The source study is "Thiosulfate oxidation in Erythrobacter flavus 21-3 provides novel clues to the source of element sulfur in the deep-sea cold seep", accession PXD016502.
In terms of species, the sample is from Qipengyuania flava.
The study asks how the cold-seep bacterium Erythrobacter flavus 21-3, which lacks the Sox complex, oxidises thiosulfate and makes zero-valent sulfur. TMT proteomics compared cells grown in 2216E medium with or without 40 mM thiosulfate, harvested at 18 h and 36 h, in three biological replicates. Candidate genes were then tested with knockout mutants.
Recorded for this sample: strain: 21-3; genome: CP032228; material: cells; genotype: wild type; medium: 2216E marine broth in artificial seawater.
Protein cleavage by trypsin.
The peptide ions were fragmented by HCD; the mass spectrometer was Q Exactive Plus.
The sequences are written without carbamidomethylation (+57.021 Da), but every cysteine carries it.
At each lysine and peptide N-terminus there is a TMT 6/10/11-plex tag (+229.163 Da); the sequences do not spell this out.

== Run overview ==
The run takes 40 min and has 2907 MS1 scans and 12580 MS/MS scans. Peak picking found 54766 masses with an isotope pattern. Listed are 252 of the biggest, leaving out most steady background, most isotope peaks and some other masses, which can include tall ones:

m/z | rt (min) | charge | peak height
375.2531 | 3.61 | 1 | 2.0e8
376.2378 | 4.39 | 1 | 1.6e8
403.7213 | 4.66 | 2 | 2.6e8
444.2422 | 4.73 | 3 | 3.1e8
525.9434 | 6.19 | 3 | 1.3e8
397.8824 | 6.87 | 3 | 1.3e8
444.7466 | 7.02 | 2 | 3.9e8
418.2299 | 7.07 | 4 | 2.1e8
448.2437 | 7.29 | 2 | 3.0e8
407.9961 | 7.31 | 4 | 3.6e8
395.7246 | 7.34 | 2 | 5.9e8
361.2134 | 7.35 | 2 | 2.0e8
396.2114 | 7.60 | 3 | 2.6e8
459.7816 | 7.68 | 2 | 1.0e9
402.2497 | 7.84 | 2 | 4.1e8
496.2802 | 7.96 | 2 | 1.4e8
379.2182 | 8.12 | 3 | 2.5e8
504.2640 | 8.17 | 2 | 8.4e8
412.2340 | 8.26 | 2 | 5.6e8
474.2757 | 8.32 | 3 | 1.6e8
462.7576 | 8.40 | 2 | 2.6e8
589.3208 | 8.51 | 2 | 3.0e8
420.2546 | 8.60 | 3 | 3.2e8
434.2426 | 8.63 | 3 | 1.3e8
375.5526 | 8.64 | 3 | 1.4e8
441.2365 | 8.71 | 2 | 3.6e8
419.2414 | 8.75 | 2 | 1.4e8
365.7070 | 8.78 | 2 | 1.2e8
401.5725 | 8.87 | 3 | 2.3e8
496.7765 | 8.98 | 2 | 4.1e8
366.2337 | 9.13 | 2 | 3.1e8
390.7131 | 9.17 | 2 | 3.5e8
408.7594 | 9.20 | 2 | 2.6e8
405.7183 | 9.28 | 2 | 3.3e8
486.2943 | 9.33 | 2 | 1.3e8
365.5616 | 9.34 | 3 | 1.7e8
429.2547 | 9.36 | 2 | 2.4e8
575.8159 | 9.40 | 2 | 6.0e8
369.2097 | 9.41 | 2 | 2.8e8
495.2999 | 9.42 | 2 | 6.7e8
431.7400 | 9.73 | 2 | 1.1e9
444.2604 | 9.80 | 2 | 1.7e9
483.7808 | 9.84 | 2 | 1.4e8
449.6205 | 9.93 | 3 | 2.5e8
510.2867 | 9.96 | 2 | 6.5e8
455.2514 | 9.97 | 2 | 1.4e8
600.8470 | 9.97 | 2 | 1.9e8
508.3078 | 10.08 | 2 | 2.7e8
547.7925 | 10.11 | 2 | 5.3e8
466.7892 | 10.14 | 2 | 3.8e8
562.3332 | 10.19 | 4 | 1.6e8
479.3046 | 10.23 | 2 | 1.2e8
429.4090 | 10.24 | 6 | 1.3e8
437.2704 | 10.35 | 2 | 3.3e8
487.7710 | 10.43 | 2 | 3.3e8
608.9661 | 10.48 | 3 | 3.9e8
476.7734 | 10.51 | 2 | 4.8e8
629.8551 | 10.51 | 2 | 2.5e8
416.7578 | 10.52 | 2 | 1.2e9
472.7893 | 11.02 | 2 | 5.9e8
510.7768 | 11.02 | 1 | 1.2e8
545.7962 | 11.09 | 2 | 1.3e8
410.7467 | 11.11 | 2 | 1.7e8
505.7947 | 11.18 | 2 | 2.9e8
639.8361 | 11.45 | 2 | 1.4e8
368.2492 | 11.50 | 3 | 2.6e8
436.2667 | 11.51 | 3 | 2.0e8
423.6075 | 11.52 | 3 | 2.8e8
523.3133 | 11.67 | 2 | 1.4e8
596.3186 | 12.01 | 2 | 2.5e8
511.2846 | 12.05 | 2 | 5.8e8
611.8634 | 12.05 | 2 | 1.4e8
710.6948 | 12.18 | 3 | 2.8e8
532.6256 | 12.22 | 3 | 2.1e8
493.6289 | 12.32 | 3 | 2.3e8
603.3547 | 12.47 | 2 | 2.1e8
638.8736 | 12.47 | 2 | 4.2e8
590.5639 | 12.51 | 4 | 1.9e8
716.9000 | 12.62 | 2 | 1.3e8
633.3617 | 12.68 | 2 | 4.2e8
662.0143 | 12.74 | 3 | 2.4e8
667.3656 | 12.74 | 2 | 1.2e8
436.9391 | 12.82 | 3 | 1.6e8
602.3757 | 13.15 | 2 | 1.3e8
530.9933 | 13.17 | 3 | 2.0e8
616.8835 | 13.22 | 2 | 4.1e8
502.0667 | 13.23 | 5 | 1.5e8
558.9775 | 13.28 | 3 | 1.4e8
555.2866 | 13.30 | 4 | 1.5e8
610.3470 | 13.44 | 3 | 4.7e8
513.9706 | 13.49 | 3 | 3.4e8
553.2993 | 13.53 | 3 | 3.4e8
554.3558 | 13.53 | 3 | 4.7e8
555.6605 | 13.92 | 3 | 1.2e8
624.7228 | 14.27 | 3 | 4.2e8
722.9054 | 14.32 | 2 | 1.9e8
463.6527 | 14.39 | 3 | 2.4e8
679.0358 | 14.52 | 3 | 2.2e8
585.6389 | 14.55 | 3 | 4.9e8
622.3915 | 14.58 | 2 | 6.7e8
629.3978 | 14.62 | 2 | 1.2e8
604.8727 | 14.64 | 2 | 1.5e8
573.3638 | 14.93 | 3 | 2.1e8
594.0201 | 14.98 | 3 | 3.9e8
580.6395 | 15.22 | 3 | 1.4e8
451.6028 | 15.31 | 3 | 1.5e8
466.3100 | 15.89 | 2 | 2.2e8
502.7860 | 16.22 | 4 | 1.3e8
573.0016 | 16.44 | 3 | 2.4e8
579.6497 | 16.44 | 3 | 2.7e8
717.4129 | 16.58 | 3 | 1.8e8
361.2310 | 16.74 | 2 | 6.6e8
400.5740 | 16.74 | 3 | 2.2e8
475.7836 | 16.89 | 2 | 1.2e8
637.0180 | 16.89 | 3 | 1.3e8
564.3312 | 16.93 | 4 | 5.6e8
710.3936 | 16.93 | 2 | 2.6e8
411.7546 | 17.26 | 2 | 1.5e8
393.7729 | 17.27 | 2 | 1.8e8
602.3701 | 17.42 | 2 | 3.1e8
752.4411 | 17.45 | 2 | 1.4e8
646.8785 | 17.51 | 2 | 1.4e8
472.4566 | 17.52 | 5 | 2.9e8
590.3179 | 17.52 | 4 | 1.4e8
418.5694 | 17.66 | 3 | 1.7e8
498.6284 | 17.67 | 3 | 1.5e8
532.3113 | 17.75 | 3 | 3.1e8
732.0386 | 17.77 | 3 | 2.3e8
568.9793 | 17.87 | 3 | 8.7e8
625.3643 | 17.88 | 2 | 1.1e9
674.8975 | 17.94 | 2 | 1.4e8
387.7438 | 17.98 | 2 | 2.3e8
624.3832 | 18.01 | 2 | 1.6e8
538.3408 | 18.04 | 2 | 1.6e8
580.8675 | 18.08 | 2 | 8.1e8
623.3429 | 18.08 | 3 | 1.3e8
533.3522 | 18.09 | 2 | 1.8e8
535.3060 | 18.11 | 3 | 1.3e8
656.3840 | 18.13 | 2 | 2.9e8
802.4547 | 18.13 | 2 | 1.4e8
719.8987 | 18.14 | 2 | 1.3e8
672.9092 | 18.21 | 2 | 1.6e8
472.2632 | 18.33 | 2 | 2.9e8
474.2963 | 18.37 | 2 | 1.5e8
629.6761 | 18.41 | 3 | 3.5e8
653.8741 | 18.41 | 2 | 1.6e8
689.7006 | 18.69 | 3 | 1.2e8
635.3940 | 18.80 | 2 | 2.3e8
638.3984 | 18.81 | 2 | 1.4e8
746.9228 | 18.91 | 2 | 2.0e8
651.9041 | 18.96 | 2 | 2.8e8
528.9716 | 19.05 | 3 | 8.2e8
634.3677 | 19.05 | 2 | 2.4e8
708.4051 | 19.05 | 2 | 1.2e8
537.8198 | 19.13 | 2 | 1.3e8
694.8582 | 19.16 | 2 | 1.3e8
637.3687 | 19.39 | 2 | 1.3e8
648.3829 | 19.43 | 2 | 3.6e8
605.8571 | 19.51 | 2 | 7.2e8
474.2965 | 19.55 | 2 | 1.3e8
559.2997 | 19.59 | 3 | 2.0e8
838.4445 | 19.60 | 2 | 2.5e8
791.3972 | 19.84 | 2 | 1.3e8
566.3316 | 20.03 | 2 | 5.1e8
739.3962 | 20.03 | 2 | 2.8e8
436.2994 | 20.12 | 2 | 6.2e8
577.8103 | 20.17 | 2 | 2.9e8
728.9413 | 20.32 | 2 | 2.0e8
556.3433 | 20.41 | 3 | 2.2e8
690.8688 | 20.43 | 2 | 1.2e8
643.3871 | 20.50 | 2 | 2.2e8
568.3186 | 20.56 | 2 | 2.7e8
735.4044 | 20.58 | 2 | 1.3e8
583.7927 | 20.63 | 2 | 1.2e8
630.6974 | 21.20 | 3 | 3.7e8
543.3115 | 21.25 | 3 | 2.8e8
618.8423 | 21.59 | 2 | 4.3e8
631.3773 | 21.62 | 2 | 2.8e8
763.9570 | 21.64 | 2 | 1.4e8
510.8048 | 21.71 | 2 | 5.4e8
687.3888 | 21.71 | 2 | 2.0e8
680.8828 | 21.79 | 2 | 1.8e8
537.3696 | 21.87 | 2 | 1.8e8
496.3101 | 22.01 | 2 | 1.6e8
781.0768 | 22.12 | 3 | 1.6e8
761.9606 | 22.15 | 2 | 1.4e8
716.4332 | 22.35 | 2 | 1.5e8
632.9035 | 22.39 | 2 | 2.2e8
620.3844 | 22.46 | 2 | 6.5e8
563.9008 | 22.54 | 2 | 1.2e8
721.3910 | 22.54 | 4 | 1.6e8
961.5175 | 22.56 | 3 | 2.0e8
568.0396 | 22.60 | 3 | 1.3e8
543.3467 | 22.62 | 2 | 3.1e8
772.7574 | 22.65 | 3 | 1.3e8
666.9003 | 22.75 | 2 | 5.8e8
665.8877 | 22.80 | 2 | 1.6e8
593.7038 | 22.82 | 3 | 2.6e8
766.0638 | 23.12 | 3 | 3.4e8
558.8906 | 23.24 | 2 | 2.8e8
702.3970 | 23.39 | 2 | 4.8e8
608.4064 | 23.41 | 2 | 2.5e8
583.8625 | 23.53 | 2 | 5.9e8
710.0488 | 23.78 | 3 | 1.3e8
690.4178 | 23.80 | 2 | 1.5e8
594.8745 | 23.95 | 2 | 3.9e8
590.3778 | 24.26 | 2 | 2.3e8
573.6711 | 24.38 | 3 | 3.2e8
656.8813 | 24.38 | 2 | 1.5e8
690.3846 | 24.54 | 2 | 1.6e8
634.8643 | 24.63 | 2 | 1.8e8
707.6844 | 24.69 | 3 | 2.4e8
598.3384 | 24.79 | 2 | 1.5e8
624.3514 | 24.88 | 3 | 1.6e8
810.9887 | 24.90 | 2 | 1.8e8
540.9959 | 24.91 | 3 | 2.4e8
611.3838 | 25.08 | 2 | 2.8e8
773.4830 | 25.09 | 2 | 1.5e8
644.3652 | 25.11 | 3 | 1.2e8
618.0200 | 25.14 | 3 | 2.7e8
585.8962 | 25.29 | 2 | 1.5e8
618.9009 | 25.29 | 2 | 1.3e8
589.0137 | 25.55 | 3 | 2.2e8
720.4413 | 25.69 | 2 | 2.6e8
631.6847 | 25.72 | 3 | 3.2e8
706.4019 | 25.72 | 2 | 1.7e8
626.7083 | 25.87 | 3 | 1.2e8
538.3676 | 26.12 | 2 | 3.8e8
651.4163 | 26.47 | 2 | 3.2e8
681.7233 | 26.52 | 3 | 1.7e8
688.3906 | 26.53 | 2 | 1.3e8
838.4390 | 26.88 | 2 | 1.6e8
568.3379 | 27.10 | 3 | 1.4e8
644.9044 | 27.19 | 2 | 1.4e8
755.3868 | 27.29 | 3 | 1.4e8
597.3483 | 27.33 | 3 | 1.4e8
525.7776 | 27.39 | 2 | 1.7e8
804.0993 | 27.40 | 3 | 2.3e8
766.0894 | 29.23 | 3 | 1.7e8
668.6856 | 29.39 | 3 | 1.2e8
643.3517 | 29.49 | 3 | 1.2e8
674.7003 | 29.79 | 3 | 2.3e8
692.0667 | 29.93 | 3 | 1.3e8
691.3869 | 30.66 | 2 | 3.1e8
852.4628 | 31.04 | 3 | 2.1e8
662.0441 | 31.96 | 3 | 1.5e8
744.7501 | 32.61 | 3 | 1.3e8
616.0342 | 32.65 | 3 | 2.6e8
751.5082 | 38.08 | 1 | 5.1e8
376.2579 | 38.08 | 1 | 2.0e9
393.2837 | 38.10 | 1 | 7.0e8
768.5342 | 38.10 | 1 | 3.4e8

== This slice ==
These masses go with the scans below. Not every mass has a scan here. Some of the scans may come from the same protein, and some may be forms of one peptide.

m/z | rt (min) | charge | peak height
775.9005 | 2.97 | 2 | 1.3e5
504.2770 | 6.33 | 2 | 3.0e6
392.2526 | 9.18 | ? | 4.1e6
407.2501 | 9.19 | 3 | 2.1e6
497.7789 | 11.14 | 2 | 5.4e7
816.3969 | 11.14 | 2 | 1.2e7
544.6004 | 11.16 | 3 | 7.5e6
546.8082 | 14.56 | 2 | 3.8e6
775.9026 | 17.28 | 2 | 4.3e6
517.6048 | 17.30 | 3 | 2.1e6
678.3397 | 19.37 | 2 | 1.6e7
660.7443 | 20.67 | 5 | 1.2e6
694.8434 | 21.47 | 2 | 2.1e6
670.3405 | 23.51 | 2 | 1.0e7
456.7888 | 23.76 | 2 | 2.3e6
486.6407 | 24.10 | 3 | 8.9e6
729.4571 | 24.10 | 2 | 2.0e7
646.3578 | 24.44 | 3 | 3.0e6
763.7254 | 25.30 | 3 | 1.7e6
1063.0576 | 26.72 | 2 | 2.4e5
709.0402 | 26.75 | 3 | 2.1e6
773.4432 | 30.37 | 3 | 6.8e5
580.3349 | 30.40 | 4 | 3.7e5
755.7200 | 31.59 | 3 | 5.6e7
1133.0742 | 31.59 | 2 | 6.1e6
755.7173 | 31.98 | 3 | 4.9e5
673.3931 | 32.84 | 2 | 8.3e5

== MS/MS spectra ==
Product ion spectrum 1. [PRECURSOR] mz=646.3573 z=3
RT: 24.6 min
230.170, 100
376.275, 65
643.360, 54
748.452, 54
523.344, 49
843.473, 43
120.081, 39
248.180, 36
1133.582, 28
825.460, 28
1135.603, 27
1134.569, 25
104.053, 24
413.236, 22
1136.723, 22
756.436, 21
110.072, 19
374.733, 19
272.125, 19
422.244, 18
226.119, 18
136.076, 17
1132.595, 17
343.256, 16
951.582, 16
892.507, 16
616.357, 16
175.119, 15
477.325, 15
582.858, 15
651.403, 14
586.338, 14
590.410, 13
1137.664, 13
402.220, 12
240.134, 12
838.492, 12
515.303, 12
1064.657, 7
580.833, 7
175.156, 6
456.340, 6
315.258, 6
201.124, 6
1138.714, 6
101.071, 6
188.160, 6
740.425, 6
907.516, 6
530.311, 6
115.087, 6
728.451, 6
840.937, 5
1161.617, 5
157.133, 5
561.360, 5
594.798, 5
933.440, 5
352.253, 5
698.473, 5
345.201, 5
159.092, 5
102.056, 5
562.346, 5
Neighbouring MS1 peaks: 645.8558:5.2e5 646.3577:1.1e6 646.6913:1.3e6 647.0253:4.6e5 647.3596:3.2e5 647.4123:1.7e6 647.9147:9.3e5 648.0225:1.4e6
Annotation:
m/z 376.28: y1
m/z 523.34: y2
m/z 651.40: y3
m/z 748.45: y4
m/z 374.73: y4++
m/z 892.51: y6
m/z 402.22: b2
m/z 515.30: b3
m/z 586.34: b4
m/z 643.36: b5
m/z 756.44: b6
m/z 843.47: b7
m/z 825.46: b7-H2O
m/z 728.45: a6
m/z 201.12: internal-IS
m/z 226.12: internal-PQ
m/z 101.07: imm Q
m/z 104.05: imm M
m/z 120.08: imm F
m/z 230.17: intact tag
Possible peptides:
1. GDLAGISMAGSPQFK 99%
Source protein: AAA+ ATPase domain-containing protein (EKJ_05490, A0A3T1CFH2, Qipengyuania flava)

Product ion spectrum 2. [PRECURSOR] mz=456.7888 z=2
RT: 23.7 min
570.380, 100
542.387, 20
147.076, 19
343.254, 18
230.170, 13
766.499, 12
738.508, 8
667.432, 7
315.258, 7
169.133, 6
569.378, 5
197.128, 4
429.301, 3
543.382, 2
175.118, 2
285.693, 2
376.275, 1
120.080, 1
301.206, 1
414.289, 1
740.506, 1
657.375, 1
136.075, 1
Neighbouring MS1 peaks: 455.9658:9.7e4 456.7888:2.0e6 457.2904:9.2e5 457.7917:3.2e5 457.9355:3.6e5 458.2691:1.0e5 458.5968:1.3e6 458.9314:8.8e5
Annotation:
m/z 147.08: y2
m/z 343.25: b1
m/z 570.38: b3
m/z 667.43: b4
m/z 766.50: b5
m/z 315.26: a1
m/z 429.30: a2
m/z 542.39: a3
m/z 738.51: a5
m/z 169.13: internal-PV-CO
m/z 197.13: internal-PV
m/z 230.17: intact tag
Possible peptides:
1. INLPVAG 90%
Source protein: histidine kinase (ntrB, A0A3T1CIW4, Qipengyuania flava)

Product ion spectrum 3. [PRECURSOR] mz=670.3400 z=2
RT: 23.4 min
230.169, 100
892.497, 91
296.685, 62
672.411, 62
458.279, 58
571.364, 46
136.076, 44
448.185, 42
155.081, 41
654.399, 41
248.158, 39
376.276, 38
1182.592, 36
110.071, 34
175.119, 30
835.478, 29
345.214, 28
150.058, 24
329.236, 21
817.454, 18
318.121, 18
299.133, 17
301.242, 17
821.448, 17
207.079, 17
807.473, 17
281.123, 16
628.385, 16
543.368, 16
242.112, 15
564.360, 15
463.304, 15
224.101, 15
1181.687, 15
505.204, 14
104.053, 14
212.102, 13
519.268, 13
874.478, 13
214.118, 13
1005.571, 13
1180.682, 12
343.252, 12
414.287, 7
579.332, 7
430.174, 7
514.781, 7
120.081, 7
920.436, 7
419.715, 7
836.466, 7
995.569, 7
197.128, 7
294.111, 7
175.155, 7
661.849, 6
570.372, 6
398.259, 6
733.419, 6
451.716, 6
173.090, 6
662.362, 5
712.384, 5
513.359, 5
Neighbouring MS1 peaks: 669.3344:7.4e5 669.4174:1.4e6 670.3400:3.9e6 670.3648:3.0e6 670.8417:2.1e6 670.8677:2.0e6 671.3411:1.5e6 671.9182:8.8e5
Annotation:
m/z 150.06: y1
m/z 207.08: y2
m/z 294.11: y3
m/z 448.19: y5
m/z 505.20: y6
m/z 329.24: b1
m/z 458.28: b2
m/z 571.36: b3
m/z 672.41: b4
m/z 835.48: b5
m/z 892.50: b6
m/z 430.17: y5-H2O
m/z 654.40: b4-H2O
m/z 874.48: b6-H2O
m/z 301.24: a1
m/z 543.37: a3
m/z 155.08: internal-GP
m/z 212.10: internal-GPG
m/z 224.10: internal-PGS-H2O
m/z 242.11: internal-PGS
m/z 299.13: internal-GPGS
m/z 104.05: imm M
m/z 136.08: imm Y
m/z 230.17: intact tag
Possible peptides:
1. VEITYGPGSGM 99%
Source protein: Flagellar motor protein MotB (D0Y83_02235, A0A5P6N860, Qipengyuania flava)

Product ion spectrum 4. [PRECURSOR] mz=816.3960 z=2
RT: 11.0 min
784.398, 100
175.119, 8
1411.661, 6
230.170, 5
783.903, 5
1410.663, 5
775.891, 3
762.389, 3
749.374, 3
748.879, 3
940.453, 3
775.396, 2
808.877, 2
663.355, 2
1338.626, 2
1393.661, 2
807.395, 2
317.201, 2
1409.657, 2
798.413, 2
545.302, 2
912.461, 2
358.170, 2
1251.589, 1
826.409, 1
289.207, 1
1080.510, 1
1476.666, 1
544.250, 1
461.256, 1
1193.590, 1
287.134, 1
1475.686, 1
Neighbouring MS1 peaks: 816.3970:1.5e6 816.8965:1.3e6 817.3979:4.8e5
Annotation:
m/z 175.12: y1
m/z 545.30: y5
m/z 317.20: b1
m/z 461.26: b3
m/z 663.36: b5
m/z 826.41: b6
m/z 940.45: b7
m/z 287.13: y2-NH3
m/z 358.17: y3-NH3
m/z 1251.59: y12-CH4SO
m/z 1080.51: b9-CH4SO
m/z 1193.59: b10-CH4SO
m/z 289.21: a1
m/z 798.41: a6
m/z 912.46: a7
m/z 784.40: parent-CH4SO++
m/z 807.40: parent-H2O++
m/z 230.17: intact tag
Possible peptides:
1. SGSTTYNM[Oxidation]GLAER 90%
Source protein: Flagellar motor protein MotB (D0Y83_02235, A0A5P6N860, Qipengyuania flava)

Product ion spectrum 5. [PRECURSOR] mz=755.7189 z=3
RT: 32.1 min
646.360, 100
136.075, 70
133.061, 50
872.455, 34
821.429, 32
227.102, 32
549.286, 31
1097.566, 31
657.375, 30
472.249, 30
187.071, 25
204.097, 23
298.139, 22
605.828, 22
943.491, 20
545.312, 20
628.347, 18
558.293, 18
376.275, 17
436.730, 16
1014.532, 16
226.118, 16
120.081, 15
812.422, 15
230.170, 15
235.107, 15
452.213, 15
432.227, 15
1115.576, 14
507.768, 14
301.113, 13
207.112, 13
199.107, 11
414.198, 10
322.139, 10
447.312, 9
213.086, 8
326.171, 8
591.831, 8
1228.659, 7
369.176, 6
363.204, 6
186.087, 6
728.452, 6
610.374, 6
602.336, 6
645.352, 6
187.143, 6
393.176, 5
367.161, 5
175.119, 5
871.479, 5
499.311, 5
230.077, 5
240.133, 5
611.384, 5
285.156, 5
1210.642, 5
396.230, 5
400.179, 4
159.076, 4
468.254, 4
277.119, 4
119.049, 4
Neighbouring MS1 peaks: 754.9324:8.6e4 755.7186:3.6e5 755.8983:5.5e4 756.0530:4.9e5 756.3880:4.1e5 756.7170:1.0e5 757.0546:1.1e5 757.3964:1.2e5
Annotation:
m/z 133.06: y1
m/z 204.10: y2
m/z 367.16: y3
m/z 432.23: b2
m/z 545.31: b3
m/z 646.36: b4
m/z 872.46: b6
m/z 943.49: b7
m/z 1014.53: b8
m/z 1115.58: b9
m/z 1228.66: b10
m/z 186.09: y2-H2O
m/z 187.07: y2-NH3
m/z 628.35: b4-H2O
m/z 1097.57: b9-H2O
m/z 1210.64: b10-H2O
m/z 159.08: internal-SA
m/z 199.11: internal-TP
m/z 207.11: internal-AY-CO
m/z 227.10: internal-PE
m/z 230.08: internal-DN
m/z 235.11: internal-AY
m/z 285.16: internal-NAV
m/z 298.14: internal-PEA
m/z 301.11: internal-DNA
m/z 322.14: internal-SAY
m/z 369.18: internal-PEAA
m/z 393.18: internal-SAYA
m/z 400.18: internal-DNAV
m/z 414.20: internal-LDNA
m/z 136.08: imm Y
m/z 230.17: intact tag
Possible peptides:
1. SDITPEAATILDNAVSAYAN 99%
Source protein: Flagellar motor protein MotB (D0Y83_02235, A0A5P6N860, Qipengyuania flava)

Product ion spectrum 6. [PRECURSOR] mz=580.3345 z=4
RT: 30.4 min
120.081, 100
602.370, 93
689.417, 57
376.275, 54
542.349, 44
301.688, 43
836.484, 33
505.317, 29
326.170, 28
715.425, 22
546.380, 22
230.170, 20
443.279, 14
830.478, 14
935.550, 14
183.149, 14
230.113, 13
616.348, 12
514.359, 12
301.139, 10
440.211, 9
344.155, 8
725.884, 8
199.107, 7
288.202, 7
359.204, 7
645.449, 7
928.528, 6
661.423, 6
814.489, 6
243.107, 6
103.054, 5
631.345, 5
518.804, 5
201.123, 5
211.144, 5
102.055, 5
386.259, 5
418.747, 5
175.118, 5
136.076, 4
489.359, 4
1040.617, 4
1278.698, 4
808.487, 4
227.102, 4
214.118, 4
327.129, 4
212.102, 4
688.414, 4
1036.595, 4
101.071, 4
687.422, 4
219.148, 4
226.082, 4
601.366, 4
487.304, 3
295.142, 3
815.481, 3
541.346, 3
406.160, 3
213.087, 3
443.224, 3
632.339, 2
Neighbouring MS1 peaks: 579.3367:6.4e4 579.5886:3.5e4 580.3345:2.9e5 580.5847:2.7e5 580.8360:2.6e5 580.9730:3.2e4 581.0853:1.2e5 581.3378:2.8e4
Annotation:
m/z 376.28: y1
m/z 505.32: y2
m/z 602.37: y3
m/z 301.69: y3++
m/z 830.48: y5
m/z 1040.62: y7
m/z 386.26: b2
m/z 443.28: b3
m/z 542.35: b4
m/z 689.42: b5
m/z 836.48: b6
m/z 935.55: b7
m/z 1036.60: b8
m/z 1278.70: b10
m/z 487.30: y2-H2O
m/z 661.42: a5
m/z 808.49: a6
m/z 183.15: internal-PI-CO
m/z 199.11: internal-PE-CO
m/z 201.12: internal-VT
m/z 211.14: internal-PI
m/z 212.10: internal-NP
m/z 227.10: internal-PE
m/z 230.11: internal-TQ
m/z 243.11: internal-QN
m/z 295.14: internal-FF
m/z 326.17: internal-PID
m/z 344.16: internal-TQN
m/z 440.21: internal-NPID
m/z 443.22: internal-VTQN
m/z 101.07: imm Q
m/z 102.06: imm E
m/z 120.08: imm F
m/z 230.17: intact tag
Possible peptides:
1. GVGVFFVTQNPIDIPEK 99%
Source protein: AAA+ ATPase domain-containing protein (EKJ_05490, A0A3T1CFH2, Qipengyuania flava)

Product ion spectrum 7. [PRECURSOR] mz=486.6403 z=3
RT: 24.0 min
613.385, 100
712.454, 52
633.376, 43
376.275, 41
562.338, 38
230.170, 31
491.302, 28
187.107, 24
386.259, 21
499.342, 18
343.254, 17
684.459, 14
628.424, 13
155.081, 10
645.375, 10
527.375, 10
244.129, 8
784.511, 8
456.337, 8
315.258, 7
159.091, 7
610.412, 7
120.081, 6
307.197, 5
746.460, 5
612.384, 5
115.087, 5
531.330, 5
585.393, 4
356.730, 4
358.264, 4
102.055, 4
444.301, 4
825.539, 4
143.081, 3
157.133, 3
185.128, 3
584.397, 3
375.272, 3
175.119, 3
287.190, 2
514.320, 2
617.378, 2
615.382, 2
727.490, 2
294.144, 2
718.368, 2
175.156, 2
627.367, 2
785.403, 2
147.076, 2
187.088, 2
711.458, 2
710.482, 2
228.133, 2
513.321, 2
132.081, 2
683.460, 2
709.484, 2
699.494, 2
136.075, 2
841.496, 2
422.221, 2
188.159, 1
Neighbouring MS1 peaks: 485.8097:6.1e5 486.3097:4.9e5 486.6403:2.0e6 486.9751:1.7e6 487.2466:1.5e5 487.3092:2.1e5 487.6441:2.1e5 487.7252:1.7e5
Annotation:
m/z 376.28: y1
m/z 491.30: y2
m/z 562.34: y3
m/z 633.38: y4
m/z 746.46: y5
m/z 287.19: b1
m/z 386.26: b2
m/z 499.34: b3
m/z 613.39: b4
m/z 712.45: b5
m/z 825.54: b6
m/z 358.26: a2
m/z 585.39: a4
m/z 684.46: a5
m/z 115.09: internal-AA-CO
m/z 143.08: internal-AA
m/z 157.13: internal-LA-CO
m/z 185.13: internal-LA
m/z 228.13: internal-IN
m/z 230.17: intact tag
Possible peptides:
1. GVINVLAADK 99%
Source protein: AAA+ ATPase domain-containing protein (EKJ_05490, A0A3T1CFH2, Qipengyuania flava)

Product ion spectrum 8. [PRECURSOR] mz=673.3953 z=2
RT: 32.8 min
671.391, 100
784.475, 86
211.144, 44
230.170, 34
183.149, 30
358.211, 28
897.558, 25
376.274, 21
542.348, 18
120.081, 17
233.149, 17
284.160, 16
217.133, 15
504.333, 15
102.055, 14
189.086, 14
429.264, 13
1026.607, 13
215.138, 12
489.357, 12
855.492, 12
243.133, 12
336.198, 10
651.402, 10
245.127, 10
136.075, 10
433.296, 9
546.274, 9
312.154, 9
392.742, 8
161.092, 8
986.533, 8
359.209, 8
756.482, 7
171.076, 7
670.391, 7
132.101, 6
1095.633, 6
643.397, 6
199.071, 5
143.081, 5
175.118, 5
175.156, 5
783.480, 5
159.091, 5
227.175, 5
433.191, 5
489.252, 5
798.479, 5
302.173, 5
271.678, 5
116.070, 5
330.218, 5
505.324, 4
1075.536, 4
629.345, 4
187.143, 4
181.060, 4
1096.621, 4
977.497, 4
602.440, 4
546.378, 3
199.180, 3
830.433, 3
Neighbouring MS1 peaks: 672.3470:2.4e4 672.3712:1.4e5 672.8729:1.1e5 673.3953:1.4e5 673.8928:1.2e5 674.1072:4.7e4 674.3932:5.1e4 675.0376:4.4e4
Annotation:
m/z 132.10: y1
m/z 233.15: y2
m/z 429.26: b2
m/z 542.35: b3
m/z 671.39: b4
m/z 784.48: b5
m/z 897.56: b6
m/z 1026.61: b7
m/z 215.14: y2-H2O
m/z 302.17: y3-H2O
m/z 643.40: a4
m/z 756.48: a5
m/z 102.06: imm E
m/z 230.17: intact tag
Possible peptides:
1. QAIEILESTL 90%
Source protein: Flagellar motor switch protein FliG (fliG, A0A3T1CL67, Qipengyuania flava)

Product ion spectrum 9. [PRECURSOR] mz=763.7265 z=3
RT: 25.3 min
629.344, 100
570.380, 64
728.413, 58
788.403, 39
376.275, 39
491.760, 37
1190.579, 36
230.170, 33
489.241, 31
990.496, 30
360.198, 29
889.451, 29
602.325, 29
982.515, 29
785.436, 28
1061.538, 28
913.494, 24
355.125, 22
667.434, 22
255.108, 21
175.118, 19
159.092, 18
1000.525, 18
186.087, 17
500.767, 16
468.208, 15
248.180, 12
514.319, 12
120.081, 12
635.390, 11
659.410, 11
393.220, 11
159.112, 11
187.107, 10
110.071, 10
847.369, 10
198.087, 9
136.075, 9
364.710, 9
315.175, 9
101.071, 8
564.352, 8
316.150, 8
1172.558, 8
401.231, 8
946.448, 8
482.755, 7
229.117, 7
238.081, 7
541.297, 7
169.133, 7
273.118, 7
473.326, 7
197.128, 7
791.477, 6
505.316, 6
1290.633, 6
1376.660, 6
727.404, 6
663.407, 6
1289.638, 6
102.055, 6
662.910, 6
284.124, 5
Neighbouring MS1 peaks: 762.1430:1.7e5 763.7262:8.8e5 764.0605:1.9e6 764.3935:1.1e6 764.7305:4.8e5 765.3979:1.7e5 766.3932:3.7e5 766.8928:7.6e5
Annotation:
m/z 175.12: y1
m/z 360.20: y4
m/z 489.24: y5
m/z 602.33: y6
m/z 788.40: y7
m/z 889.45: y8
m/z 990.50: y9
m/z 1061.54: y10
m/z 1190.58: y11
m/z 1289.64: y12
m/z 401.23: b2
m/z 514.32: b3
m/z 629.34: b4
m/z 728.41: b5
m/z 785.44: b6
m/z 913.49: b7
m/z 1000.53: b8
m/z 1172.56: y11-H2O
m/z 982.52: b8-H2O
m/z 159.11: internal-SV-CO
m/z 186.09: internal-GQ
m/z 187.11: internal-SV
m/z 229.12: internal-ID
m/z 255.11: internal-GQS-H2O
m/z 273.12: internal-GQS
m/z 316.15: internal-SVE
m/z 101.07: imm Q
m/z 102.06: imm E
m/z 159.09: imm W
m/z 230.17: intact tag
m/z 1290.63: y12 iso1
Possible peptides:
1. GNIDVGQSVEATTWIEGGAR 99%
Source protein: Acyl-CoA thioesterase (D0Y83_04250, A0A222EQH0, Qipengyuania flava)

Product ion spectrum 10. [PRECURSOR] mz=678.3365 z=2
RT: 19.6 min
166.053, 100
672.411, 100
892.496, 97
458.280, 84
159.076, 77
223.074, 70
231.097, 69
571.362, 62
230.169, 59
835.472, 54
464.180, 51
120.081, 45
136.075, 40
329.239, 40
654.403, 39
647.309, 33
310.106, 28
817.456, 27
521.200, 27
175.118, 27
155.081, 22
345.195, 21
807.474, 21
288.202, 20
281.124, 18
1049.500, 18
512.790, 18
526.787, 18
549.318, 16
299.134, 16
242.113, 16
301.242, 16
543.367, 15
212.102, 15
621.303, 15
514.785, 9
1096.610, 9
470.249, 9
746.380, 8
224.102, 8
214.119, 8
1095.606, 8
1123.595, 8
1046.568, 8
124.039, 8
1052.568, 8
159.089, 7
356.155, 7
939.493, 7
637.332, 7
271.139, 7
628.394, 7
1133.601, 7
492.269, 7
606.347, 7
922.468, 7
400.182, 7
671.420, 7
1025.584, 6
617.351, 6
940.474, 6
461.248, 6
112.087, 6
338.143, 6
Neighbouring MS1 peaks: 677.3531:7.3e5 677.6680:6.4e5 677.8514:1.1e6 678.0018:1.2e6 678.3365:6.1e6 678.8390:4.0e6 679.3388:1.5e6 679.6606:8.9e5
Against scan 3, the neutral mass is about 15.99 Da heavier. Recurring here: that scan's b1, b2, b3, b4, b5 and b6. Shifted by that mass: that scan's y1 to 166.05, y2 to 223.07, y3 to 310.11, y5 to 464.18, y6 to 521.20.
Annotation:
m/z 166.05: y1
m/z 223.07: y2
m/z 310.11: y3
m/z 464.18: y5
m/z 521.20: y6
m/z 329.24: b1
m/z 458.28: b2
m/z 571.36: b3
m/z 672.41: b4
m/z 835.47: b5
m/z 892.50: b6
m/z 1046.57: b8
m/z 1133.60: b9
m/z 159.08: y2-CH4SO
m/z 400.18: y5-CH4SO
m/z 654.40: b4-H2O
m/z 817.46: b5-H2O
m/z 301.24: a1
m/z 543.37: a3
m/z 807.47: a5
m/z 155.08: internal-GP
m/z 212.10: internal-GPG
m/z 224.10: internal-PGS-H2O
m/z 242.11: internal-PGS
m/z 299.13: internal-GPGS
m/z 136.08: imm Y
m/z 230.17: intact tag
Possible peptides:
1. VEITYGPGSGM[Oxidation] 99%
Source protein: Flagellar motor protein MotB (D0Y83_02235, A0A5P6N860, Qipengyuania flava)

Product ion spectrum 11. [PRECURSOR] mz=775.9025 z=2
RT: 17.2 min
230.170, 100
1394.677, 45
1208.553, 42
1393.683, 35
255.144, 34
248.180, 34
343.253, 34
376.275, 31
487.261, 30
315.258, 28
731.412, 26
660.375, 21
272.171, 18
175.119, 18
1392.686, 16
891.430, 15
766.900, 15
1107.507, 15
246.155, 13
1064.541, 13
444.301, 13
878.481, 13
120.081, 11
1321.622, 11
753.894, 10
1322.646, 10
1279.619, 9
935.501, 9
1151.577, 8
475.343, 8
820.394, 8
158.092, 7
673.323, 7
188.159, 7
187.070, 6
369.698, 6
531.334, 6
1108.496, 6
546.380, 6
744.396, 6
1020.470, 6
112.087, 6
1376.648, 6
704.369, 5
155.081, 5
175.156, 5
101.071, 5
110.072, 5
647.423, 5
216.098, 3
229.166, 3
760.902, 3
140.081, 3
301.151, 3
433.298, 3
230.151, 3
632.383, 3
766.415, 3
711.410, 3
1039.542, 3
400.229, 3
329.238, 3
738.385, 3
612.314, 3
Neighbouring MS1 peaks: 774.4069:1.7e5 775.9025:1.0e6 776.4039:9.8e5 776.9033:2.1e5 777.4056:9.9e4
Annotation:
m/z 175.12: y1
m/z 272.17: y2
m/z 400.23: y3
m/z 487.26: y4
m/z 673.32: y6
m/z 820.39: y7
m/z 891.43: y8
m/z 1020.47: y9
m/z 1107.51: y10
m/z 1208.55: y11
m/z 343.25: b1
m/z 444.30: b2
m/z 531.33: b3
m/z 660.38: b4
m/z 731.41: b5
m/z 878.48: b6
m/z 935.50: b7
m/z 1064.54: b8
m/z 1151.58: b9
m/z 158.09: y1-NH3
m/z 255.14: y2-NH3
m/z 315.26: a1
m/z 632.38: a4
m/z 766.90: parent-H2O++
m/z 187.07: internal-GE
m/z 216.10: internal-SQ
m/z 101.07: imm Q
m/z 112.09: imm R-NH3
m/z 120.08: imm F
m/z 230.17: intact tag
Possible peptides:
1. ITSEAFGESQPR 99%
Source protein: Flagellar motor protein MotB (D0Y83_02235, A0A5P6N860, Qipengyuania flava)

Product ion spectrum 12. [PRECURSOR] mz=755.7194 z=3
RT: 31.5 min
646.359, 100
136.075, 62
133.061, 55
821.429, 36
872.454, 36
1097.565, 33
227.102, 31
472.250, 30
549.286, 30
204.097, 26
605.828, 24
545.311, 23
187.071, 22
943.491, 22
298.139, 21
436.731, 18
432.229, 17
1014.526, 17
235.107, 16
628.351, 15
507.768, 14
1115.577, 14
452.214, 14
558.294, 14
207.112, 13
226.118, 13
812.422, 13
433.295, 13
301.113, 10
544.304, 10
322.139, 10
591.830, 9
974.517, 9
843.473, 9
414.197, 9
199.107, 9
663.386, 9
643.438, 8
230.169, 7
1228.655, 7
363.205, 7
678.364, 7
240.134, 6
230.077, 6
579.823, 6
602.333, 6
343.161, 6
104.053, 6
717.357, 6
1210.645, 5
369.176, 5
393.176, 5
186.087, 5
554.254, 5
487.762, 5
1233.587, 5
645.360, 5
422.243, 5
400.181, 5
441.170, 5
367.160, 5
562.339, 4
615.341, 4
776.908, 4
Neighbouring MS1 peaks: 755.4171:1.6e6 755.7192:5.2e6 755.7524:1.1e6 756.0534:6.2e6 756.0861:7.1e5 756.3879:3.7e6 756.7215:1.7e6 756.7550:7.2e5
Same precursor as scan 5. Recurring here: scan 5's b6, b7, b8, b9, b10, y1, y2 and y3.
Annotation:
m/z 133.06: y1
m/z 204.10: y2
m/z 367.16: y3
m/z 432.23: b2
m/z 545.31: b3
m/z 646.36: b4
m/z 872.45: b6
m/z 943.49: b7
m/z 1014.53: b8
m/z 1115.58: b9
m/z 1228.66: b10
m/z 186.09: y2-H2O
m/z 187.07: y2-NH3
m/z 628.35: b4-H2O
m/z 1097.57: b9-H2O
m/z 1210.65: b10-H2O
m/z 199.11: internal-TP
m/z 207.11: internal-AY-CO
m/z 227.10: internal-PE
m/z 230.08: internal-DN
m/z 235.11: internal-AY
m/z 298.14: internal-PEA
m/z 301.11: internal-DNA
m/z 322.14: internal-SAY
m/z 343.16: internal-LDN
m/z 369.18: internal-PEAA
m/z 393.18: internal-SAYA
m/z 400.18: internal-DNAV
m/z 414.20: internal-LDNA
m/z 136.08: imm Y
m/z 230.17: intact tag
Possible peptides:
1. SDITPEAATILDNAVSAYAN 99%
Source protein: Flagellar motor protein MotB (D0Y83_02235, A0A5P6N860, Qipengyuania flava)

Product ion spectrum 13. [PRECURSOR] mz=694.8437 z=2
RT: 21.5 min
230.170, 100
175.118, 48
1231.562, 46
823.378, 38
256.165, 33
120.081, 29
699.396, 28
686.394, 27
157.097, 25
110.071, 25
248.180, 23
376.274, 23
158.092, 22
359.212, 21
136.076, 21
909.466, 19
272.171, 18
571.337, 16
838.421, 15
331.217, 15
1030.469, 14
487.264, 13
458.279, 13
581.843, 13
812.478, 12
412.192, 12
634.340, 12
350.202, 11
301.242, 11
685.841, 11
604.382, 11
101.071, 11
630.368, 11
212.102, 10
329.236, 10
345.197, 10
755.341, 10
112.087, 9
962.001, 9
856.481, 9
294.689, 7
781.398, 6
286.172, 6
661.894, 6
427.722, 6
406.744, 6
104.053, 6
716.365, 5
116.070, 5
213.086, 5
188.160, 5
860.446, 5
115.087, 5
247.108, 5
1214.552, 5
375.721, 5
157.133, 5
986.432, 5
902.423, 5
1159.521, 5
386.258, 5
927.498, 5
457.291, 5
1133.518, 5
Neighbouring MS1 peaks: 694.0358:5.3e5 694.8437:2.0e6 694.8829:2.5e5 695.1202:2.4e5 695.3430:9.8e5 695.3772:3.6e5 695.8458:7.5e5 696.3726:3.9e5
Annotation:
m/z 175.12: y1
m/z 755.34: y7
m/z 902.42: y8
m/z 1030.47: y9
m/z 359.21: b1
m/z 487.26: b2
m/z 634.34: b3
m/z 781.40: b4
m/z 838.42: b5
m/z 909.47: b6
m/z 1214.55: b9
m/z 158.09: y1-NH3
m/z 331.22: a1
m/z 685.84: parent-H2O++
m/z 101.07: imm Q
m/z 104.05: imm M
m/z 112.09: imm R-NH3
m/z 120.08: imm F
m/z 230.17: intact tag
Possible peptides:
1. EQFFGAMSSR 99%
Source protein: Flagellar motor switch protein FliG (fliG, A0A3T1CL67, Qipengyuania flava)

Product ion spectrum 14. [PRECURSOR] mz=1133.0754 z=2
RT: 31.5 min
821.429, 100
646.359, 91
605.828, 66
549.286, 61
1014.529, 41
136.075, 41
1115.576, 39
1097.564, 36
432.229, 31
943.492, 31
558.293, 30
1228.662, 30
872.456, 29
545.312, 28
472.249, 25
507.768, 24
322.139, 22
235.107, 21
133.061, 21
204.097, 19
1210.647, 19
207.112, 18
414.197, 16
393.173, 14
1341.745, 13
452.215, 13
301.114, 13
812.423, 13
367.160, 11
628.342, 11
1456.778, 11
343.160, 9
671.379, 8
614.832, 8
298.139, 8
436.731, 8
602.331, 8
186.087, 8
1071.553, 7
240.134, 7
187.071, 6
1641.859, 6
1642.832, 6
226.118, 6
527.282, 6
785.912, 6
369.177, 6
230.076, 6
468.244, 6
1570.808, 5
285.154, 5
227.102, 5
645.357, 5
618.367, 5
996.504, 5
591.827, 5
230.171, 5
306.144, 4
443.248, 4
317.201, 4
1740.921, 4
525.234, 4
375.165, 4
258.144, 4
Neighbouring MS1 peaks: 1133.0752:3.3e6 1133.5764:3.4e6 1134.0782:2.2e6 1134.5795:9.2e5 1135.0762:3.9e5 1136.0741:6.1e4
Same neutral mass as scan 12, in a different charge state and at about the same time. Shared peaks include that scan's b6, b7, b8, b9, b10, y1, y2 and y3.
Annotation:
m/z 133.06: y1
m/z 204.10: y2
m/z 367.16: y3
m/z 525.23: y5
m/z 317.20: b1
m/z 432.23: b2
m/z 545.31: b3
m/z 646.36: b4
m/z 872.46: b6
m/z 943.49: b7
m/z 1014.53: b8
m/z 1115.58: b9
m/z 1228.66: b10
m/z 1341.75: b11
m/z 1456.78: b12
m/z 1570.81: b13
m/z 1641.86: b14
m/z 1740.92: b15
m/z 186.09: y2-H2O
m/z 187.07: y2-NH3
m/z 1097.56: b9-H2O
m/z 1210.65: b10-H2O
m/z 618.37: a4
m/z 207.11: internal-AY-CO
m/z 227.10: internal-PE
m/z 230.08: internal-DN
m/z 235.11: internal-AY
m/z 240.13: internal-AVS-H2O
m/z 258.14: internal-AVS
m/z 285.15: internal-NAV
m/z 298.14: internal-PEA
m/z 301.11: internal-DNA
m/z 306.14: internal-AYA
m/z 322.14: internal-SAY
m/z 343.16: internal-LDN
m/z 369.18: internal-PEAA
m/z 393.17: internal-SAYA
m/z 414.20: internal-LDNA
m/z 443.25: internal-TILD
m/z 136.08: imm Y
m/z 230.17: intact tag
Possible peptides:
1. SDITPEAATILDNAVSAYAN 99%
Source protein: Flagellar motor protein MotB (D0Y83_02235, A0A5P6N860, Qipengyuania flava)

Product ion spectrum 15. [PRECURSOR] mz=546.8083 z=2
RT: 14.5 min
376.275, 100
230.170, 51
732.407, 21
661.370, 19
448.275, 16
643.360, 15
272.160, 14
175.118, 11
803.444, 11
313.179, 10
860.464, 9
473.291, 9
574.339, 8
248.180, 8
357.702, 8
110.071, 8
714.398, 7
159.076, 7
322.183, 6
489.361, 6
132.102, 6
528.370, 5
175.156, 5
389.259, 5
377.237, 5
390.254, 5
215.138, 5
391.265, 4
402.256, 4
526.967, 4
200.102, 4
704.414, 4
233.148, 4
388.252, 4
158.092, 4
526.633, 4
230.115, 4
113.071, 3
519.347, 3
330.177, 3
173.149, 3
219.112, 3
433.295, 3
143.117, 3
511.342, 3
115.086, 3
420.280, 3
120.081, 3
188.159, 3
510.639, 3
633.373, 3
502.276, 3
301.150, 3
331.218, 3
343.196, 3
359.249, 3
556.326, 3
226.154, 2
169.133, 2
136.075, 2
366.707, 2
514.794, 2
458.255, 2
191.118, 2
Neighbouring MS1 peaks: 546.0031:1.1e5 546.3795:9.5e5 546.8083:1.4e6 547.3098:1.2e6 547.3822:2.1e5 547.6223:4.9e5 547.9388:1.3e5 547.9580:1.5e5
Annotation:
m/z 132.10: y1
m/z 233.15: y2
m/z 331.22: b1
m/z 402.26: b2
m/z 473.29: b3
m/z 574.34: b4
m/z 661.37: b5
m/z 732.41: b6
m/z 803.44: b7
m/z 860.46: b8
m/z 215.14: y2-H2O
m/z 272.16: y3-H2O
m/z 343.20: y4-H2O
m/z 556.33: b4-H2O
m/z 643.36: b5-H2O
m/z 714.40: b6-H2O
m/z 633.37: a5
m/z 704.41: a6
m/z 200.10: internal-AAG
m/z 230.12: internal-SAA
m/z 301.15: internal-AAGT
m/z 230.17: intact tag
Possible peptides:
1. TAATSAAGTI 99%
Source protein: AAA+ ATPase domain-containing protein (EKJ_05490, A0A3T1CFH2, Qipengyuania flava)

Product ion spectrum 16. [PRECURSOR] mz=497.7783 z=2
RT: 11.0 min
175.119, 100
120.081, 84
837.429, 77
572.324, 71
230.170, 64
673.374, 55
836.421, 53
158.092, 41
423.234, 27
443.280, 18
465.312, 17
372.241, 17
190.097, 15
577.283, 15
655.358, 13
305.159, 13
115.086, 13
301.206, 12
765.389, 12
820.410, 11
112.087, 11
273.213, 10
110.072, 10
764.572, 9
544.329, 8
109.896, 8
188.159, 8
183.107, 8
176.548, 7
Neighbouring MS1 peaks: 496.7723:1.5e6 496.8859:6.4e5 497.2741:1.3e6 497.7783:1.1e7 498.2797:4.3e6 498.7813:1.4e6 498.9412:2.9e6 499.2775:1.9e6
Annotation:
m/z 175.12: y1
m/z 423.23: y3
m/z 301.21: b1
m/z 372.24: b2
m/z 443.28: b3
m/z 572.32: b4
m/z 673.37: b5
m/z 158.09: y1-NH3
m/z 305.16: y2-NH3
m/z 655.36: b5-H2O
m/z 273.21: a1
m/z 544.33: a4
m/z 112.09: imm R-NH3
m/z 120.08: imm F
m/z 230.17: intact tag
Possible peptides:
1. AAAETFR 99%
Source protein: AAA+ ATPase domain-containing protein (EKJ_05490, A0A3T1CFH2, Qipengyuania flava)

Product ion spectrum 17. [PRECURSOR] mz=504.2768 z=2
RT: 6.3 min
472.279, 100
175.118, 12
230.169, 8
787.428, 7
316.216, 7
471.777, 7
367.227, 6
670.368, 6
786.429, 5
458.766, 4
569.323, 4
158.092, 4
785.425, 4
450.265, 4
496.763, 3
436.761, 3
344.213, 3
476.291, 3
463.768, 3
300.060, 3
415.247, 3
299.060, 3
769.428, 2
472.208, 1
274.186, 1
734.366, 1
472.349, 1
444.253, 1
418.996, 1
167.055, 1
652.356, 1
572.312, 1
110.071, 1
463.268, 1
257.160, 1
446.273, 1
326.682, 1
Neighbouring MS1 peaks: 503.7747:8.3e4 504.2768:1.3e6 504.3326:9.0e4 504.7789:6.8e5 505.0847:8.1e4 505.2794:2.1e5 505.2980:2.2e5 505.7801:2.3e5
Annotation:
m/z 175.12: y1
m/z 274.19: y2
m/z 446.27: y4
m/z 344.21: b1
m/z 415.25: b2
m/z 734.37: b5
m/z 158.09: y1-NH3
m/z 257.16: y2-NH3
m/z 569.32: b4-CH4SO
m/z 670.37: b5-CH4SO
m/z 316.22: a1
m/z 472.28: parent-CH4SO++
m/z 230.17: intact tag
Possible peptides:
1. NAM[Oxidation]ATVR 90%
Source protein: histidine kinase (ntrB, A0A3T1CIW4, Qipengyuania flava)

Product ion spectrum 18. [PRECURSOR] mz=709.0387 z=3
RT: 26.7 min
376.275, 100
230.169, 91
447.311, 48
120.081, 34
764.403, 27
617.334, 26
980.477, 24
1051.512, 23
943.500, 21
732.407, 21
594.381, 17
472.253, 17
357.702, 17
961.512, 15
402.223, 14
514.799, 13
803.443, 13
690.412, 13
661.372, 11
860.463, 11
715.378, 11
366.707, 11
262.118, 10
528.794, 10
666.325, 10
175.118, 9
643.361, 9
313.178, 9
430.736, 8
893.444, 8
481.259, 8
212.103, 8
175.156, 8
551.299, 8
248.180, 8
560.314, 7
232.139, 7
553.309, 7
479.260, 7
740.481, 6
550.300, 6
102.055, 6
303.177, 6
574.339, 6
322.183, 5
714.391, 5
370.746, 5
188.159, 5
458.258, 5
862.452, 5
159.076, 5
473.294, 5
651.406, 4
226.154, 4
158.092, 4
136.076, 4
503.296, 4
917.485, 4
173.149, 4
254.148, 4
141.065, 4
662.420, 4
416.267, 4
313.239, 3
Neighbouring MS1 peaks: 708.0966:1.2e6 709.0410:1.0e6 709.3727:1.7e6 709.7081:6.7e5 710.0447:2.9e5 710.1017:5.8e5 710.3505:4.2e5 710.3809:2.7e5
Against scan 15, the neutral mass is about 1032.49 Da heavier. Recurring here: that scan's b3, b4, b5, b6, b7 and b8.
Annotation:
m/z 175.12: y1
m/z 232.14: y2
m/z 303.18: y3
m/z 503.30: y5
m/z 560.31: y6
m/z 617.33: y7
m/z 764.40: y8
m/z 893.44: y9
m/z 980.48: y10
m/z 1051.51: y11
m/z 473.29: b3
m/z 574.34: b4
m/z 661.37: b5
m/z 732.41: b6
m/z 803.44: b7
m/z 860.46: b8
m/z 961.51: b9
m/z 158.09: y1-NH3
m/z 643.36: b5-H2O
m/z 714.39: b6-H2O
m/z 943.50: b9-H2O
m/z 262.12: internal-FGG
m/z 102.06: imm E
m/z 120.08: imm F
m/z 230.17: intact tag
Possible peptides:
1. TAATSAAGTIASEFGGSIAGR 99%
Source protein: AAA+ ATPase domain-containing protein (EKJ_05490, A0A3T1CFH2, Qipengyuania flava)

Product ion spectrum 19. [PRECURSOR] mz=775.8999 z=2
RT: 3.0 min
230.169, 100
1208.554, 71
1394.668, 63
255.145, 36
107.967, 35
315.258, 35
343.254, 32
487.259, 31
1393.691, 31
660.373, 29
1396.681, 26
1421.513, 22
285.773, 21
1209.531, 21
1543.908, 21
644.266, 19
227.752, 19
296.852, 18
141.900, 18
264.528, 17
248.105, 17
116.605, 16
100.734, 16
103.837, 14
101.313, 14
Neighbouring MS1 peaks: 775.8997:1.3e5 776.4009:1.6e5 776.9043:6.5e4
Same precursor as scan 11, but 14 min earlier. Recurring here: that scan's b1, b4, y4 and y11.
Annotation:
m/z 487.26: y4
m/z 1208.55: y11
m/z 343.25: b1
m/z 660.37: b4
m/z 255.15: y2-NH3
m/z 315.26: a1
m/z 230.17: intact tag
Possible peptides:
1. ITSEAFGESQPR 90%
Source protein: Flagellar motor protein MotB (D0Y83_02235, A0A5P6N860, Qipengyuania flava)

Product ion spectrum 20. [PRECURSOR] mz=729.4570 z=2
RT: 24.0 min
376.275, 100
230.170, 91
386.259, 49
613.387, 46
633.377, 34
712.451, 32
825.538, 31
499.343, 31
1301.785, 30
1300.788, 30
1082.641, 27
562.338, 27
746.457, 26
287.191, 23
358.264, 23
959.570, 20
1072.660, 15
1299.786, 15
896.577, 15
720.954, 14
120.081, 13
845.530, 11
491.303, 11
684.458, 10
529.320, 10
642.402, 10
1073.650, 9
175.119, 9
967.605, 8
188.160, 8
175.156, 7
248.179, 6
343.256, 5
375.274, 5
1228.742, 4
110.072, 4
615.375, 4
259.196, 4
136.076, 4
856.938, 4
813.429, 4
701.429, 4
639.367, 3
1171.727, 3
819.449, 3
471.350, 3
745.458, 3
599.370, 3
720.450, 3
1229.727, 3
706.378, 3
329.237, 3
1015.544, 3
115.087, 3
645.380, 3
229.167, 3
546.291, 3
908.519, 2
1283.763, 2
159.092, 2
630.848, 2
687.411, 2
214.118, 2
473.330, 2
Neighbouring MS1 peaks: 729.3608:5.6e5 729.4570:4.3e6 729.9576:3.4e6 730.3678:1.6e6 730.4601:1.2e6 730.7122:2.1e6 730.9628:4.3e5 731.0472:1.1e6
Same neutral mass as scan 7, in a different charge state and at about the same time. Shared peaks include that scan's b4, b5, b6, y1, y2, y3, y4 and y5.
Annotation:
m/z 376.28: y1
m/z 491.30: y2
m/z 562.34: y3
m/z 633.38: y4
m/z 746.46: y5
m/z 845.53: y6
m/z 959.57: y7
m/z 1072.66: y8
m/z 1171.73: y9
m/z 287.19: b1
m/z 386.26: b2
m/z 499.34: b3
m/z 613.39: b4
m/z 712.45: b5
m/z 825.54: b6
m/z 896.58: b7
m/z 967.61: b8
m/z 1082.64: b9
m/z 259.20: a1
m/z 358.26: a2
m/z 471.35: a3
m/z 684.46: a5
m/z 720.45: parent-H2O++
m/z 214.12: internal-NV
m/z 230.17: intact tag
Possible peptides:
1. GVINVLAADK 99%
Source protein: AAA+ ATPase domain-containing protein (EKJ_05490, A0A3T1CFH2, Qipengyuania flava)

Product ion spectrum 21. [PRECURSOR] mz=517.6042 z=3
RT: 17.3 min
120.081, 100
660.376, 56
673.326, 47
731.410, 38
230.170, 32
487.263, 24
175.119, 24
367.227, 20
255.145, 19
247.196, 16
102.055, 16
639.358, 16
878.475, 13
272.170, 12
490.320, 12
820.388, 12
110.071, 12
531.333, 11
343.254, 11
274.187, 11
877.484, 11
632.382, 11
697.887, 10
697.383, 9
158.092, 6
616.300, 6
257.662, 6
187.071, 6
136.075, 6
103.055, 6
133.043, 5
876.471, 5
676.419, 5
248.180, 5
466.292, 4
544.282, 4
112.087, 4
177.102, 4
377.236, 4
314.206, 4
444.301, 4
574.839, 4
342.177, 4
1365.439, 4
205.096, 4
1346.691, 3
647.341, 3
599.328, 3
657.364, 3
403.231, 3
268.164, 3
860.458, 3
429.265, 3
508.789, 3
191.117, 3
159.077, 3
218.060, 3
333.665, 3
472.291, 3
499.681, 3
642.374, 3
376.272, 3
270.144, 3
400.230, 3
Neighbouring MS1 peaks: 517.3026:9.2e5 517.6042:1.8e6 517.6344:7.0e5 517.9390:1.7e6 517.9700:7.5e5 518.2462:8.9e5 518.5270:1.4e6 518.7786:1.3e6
Same neutral mass as scan 11, in a different charge state and at about the same time. Recurring here: scan 11's b5, b6, y1, y2, y3, y4, y6 and y7.
Annotation:
m/z 175.12: y1
m/z 272.17: y2
m/z 400.23: y3
m/z 487.26: y4
m/z 616.30: y5
m/z 673.33: y6
m/z 820.39: y7
m/z 343.25: b1
m/z 444.30: b2
m/z 531.33: b3
m/z 660.38: b4
m/z 731.41: b5
m/z 878.48: b6
m/z 158.09: y1-NH3
m/z 255.15: y2-NH3
m/z 642.37: b4-H2O
m/z 860.46: b6-H2O
m/z 632.38: a4
m/z 159.08: internal-GE-CO
m/z 177.10: internal-FG-CO
m/z 187.07: internal-GE
m/z 205.10: internal-FG
m/z 102.06: imm E
m/z 112.09: imm R-NH3
m/z 120.08: imm F
m/z 230.17: intact tag
Possible peptides:
1. ITSEAFGESQPR 99%
Source protein: Flagellar motor protein MotB (D0Y83_02235, A0A5P6N860, Qipengyuania flava)

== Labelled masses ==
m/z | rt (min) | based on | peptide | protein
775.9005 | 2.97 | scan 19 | ITSEAFGESQPR | Flagellar motor protein MotB (A0A5P6N860)
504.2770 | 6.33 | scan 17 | NAM[Oxidation]ATVR | ntrB
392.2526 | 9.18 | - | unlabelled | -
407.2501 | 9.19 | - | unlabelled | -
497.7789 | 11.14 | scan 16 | AAAETFR | AAA+ ATPase domain-containing protein (A0A3T1CFH2)
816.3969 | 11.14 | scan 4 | SGSTTYNM[Oxidation]GLAER | Flagellar motor protein MotB (A0A5P6N860)
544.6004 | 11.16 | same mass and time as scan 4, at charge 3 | SGSTTYNM[Oxidation]GLAER | Flagellar motor protein MotB (A0A5P6N860)
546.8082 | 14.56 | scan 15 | TAATSAAGTI | AAA+ ATPase domain-containing protein (A0A3T1CFH2)
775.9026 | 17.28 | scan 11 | ITSEAFGESQPR | Flagellar motor protein MotB (A0A5P6N860)
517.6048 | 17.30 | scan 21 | ITSEAFGESQPR | Flagellar motor protein MotB (A0A5P6N860)
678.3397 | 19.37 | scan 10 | VEITYGPGSGM[Oxidation] | Flagellar motor protein MotB (A0A5P6N860)
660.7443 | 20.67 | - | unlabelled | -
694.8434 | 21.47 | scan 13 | EQFFGAMSSR | fliG
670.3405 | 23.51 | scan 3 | VEITYGPGSGM | Flagellar motor protein MotB (A0A5P6N860)
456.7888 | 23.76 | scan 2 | INLPVAG | ntrB
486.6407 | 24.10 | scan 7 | GVINVLAADK | AAA+ ATPase domain-containing protein (A0A3T1CFH2)
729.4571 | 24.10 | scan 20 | GVINVLAADK | AAA+ ATPase domain-containing protein (A0A3T1CFH2)
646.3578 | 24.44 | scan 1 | GDLAGISMAGSPQFK | AAA+ ATPase domain-containing protein (A0A3T1CFH2)
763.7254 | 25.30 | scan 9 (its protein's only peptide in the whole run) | GNIDVGQSVEATTWIEGGAR | Acyl-CoA thioesterase (A0A222EQH0) (rests on one peptide)
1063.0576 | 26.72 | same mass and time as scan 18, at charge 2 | TAATSAAGTIASEFGGSIAGR | AAA+ ATPase domain-containing protein (A0A3T1CFH2)
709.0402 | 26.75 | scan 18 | TAATSAAGTIASEFGGSIAGR | AAA+ ATPase domain-containing protein (A0A3T1CFH2)
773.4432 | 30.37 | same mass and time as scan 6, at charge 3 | GVGVFFVTQNPIDIPEK | AAA+ ATPase domain-containing protein (A0A3T1CFH2)
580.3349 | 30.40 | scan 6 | GVGVFFVTQNPIDIPEK | AAA+ ATPase domain-containing protein (A0A3T1CFH2)
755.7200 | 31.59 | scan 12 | SDITPEAATILDNAVSAYAN | Flagellar motor protein MotB (A0A5P6N860)
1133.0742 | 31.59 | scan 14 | SDITPEAATILDNAVSAYAN | Flagellar motor protein MotB (A0A5P6N860)
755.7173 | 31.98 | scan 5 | SDITPEAATILDNAVSAYAN | Flagellar motor protein MotB (A0A5P6N860)
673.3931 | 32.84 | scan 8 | QAIEILESTL | fliG

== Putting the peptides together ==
- Scans 1, 6, 7, 15, 16, 18 and 20: 6 peptides of AAA+ ATPase domain-containing protein (EKJ_05490, A0A3T1CFH2, Qipengyuania flava). These scans cover residues 61-75, 222-231, 298-314, 340-346 and 493-513 of its 524 residues.
- Scans 2 and 17: 2 peptides of histidine kinase (ntrB, A0A3T1CIW4, Qipengyuania flava). These scans cover residues 202-208 and 347-353 of its 353 residues.
- Scans 3, 4, 5, 10, 11, 12, 14, 19 and 21: 4 peptides of Flagellar motor protein MotB (D0Y83_02235, A0A5P6N860, Qipengyuania flava). These scans cover residues 270-289, 304-316, 335-346 and 361-371 of its 371 residues.
- Scans 8 and 13: 2 peptides of Flagellar motor switch protein FliG (fliG, A0A3T1CL67, Qipengyuania flava). These scans cover residues 177-186 and 280-289 of its 339 residues.